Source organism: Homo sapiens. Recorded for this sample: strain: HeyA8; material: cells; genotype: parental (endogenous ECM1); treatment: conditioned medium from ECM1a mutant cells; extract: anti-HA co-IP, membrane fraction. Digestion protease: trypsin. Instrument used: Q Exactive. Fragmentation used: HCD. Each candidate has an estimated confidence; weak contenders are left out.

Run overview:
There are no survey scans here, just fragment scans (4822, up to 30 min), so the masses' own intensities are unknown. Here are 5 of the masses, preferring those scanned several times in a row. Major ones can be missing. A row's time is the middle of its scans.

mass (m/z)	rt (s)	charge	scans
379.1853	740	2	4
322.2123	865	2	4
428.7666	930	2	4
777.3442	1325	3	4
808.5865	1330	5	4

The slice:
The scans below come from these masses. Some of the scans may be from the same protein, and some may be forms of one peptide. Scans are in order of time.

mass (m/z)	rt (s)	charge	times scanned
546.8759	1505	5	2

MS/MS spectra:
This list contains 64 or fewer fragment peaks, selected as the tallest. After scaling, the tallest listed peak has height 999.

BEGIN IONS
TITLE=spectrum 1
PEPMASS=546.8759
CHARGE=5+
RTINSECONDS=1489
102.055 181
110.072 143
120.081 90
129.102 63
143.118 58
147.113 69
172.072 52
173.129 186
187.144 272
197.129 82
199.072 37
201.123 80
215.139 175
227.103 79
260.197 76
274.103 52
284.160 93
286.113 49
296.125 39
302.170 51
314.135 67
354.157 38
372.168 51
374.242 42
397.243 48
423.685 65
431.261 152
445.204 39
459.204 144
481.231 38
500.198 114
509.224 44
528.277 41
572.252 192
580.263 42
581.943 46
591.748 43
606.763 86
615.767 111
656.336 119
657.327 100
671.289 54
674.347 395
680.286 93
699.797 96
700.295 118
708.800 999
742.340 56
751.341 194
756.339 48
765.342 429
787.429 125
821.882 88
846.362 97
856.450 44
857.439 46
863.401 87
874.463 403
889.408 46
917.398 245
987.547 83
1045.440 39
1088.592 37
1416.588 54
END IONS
Assigned peaks: no assignments
Peptide: none found

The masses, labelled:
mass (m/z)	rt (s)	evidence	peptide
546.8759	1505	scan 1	unassigned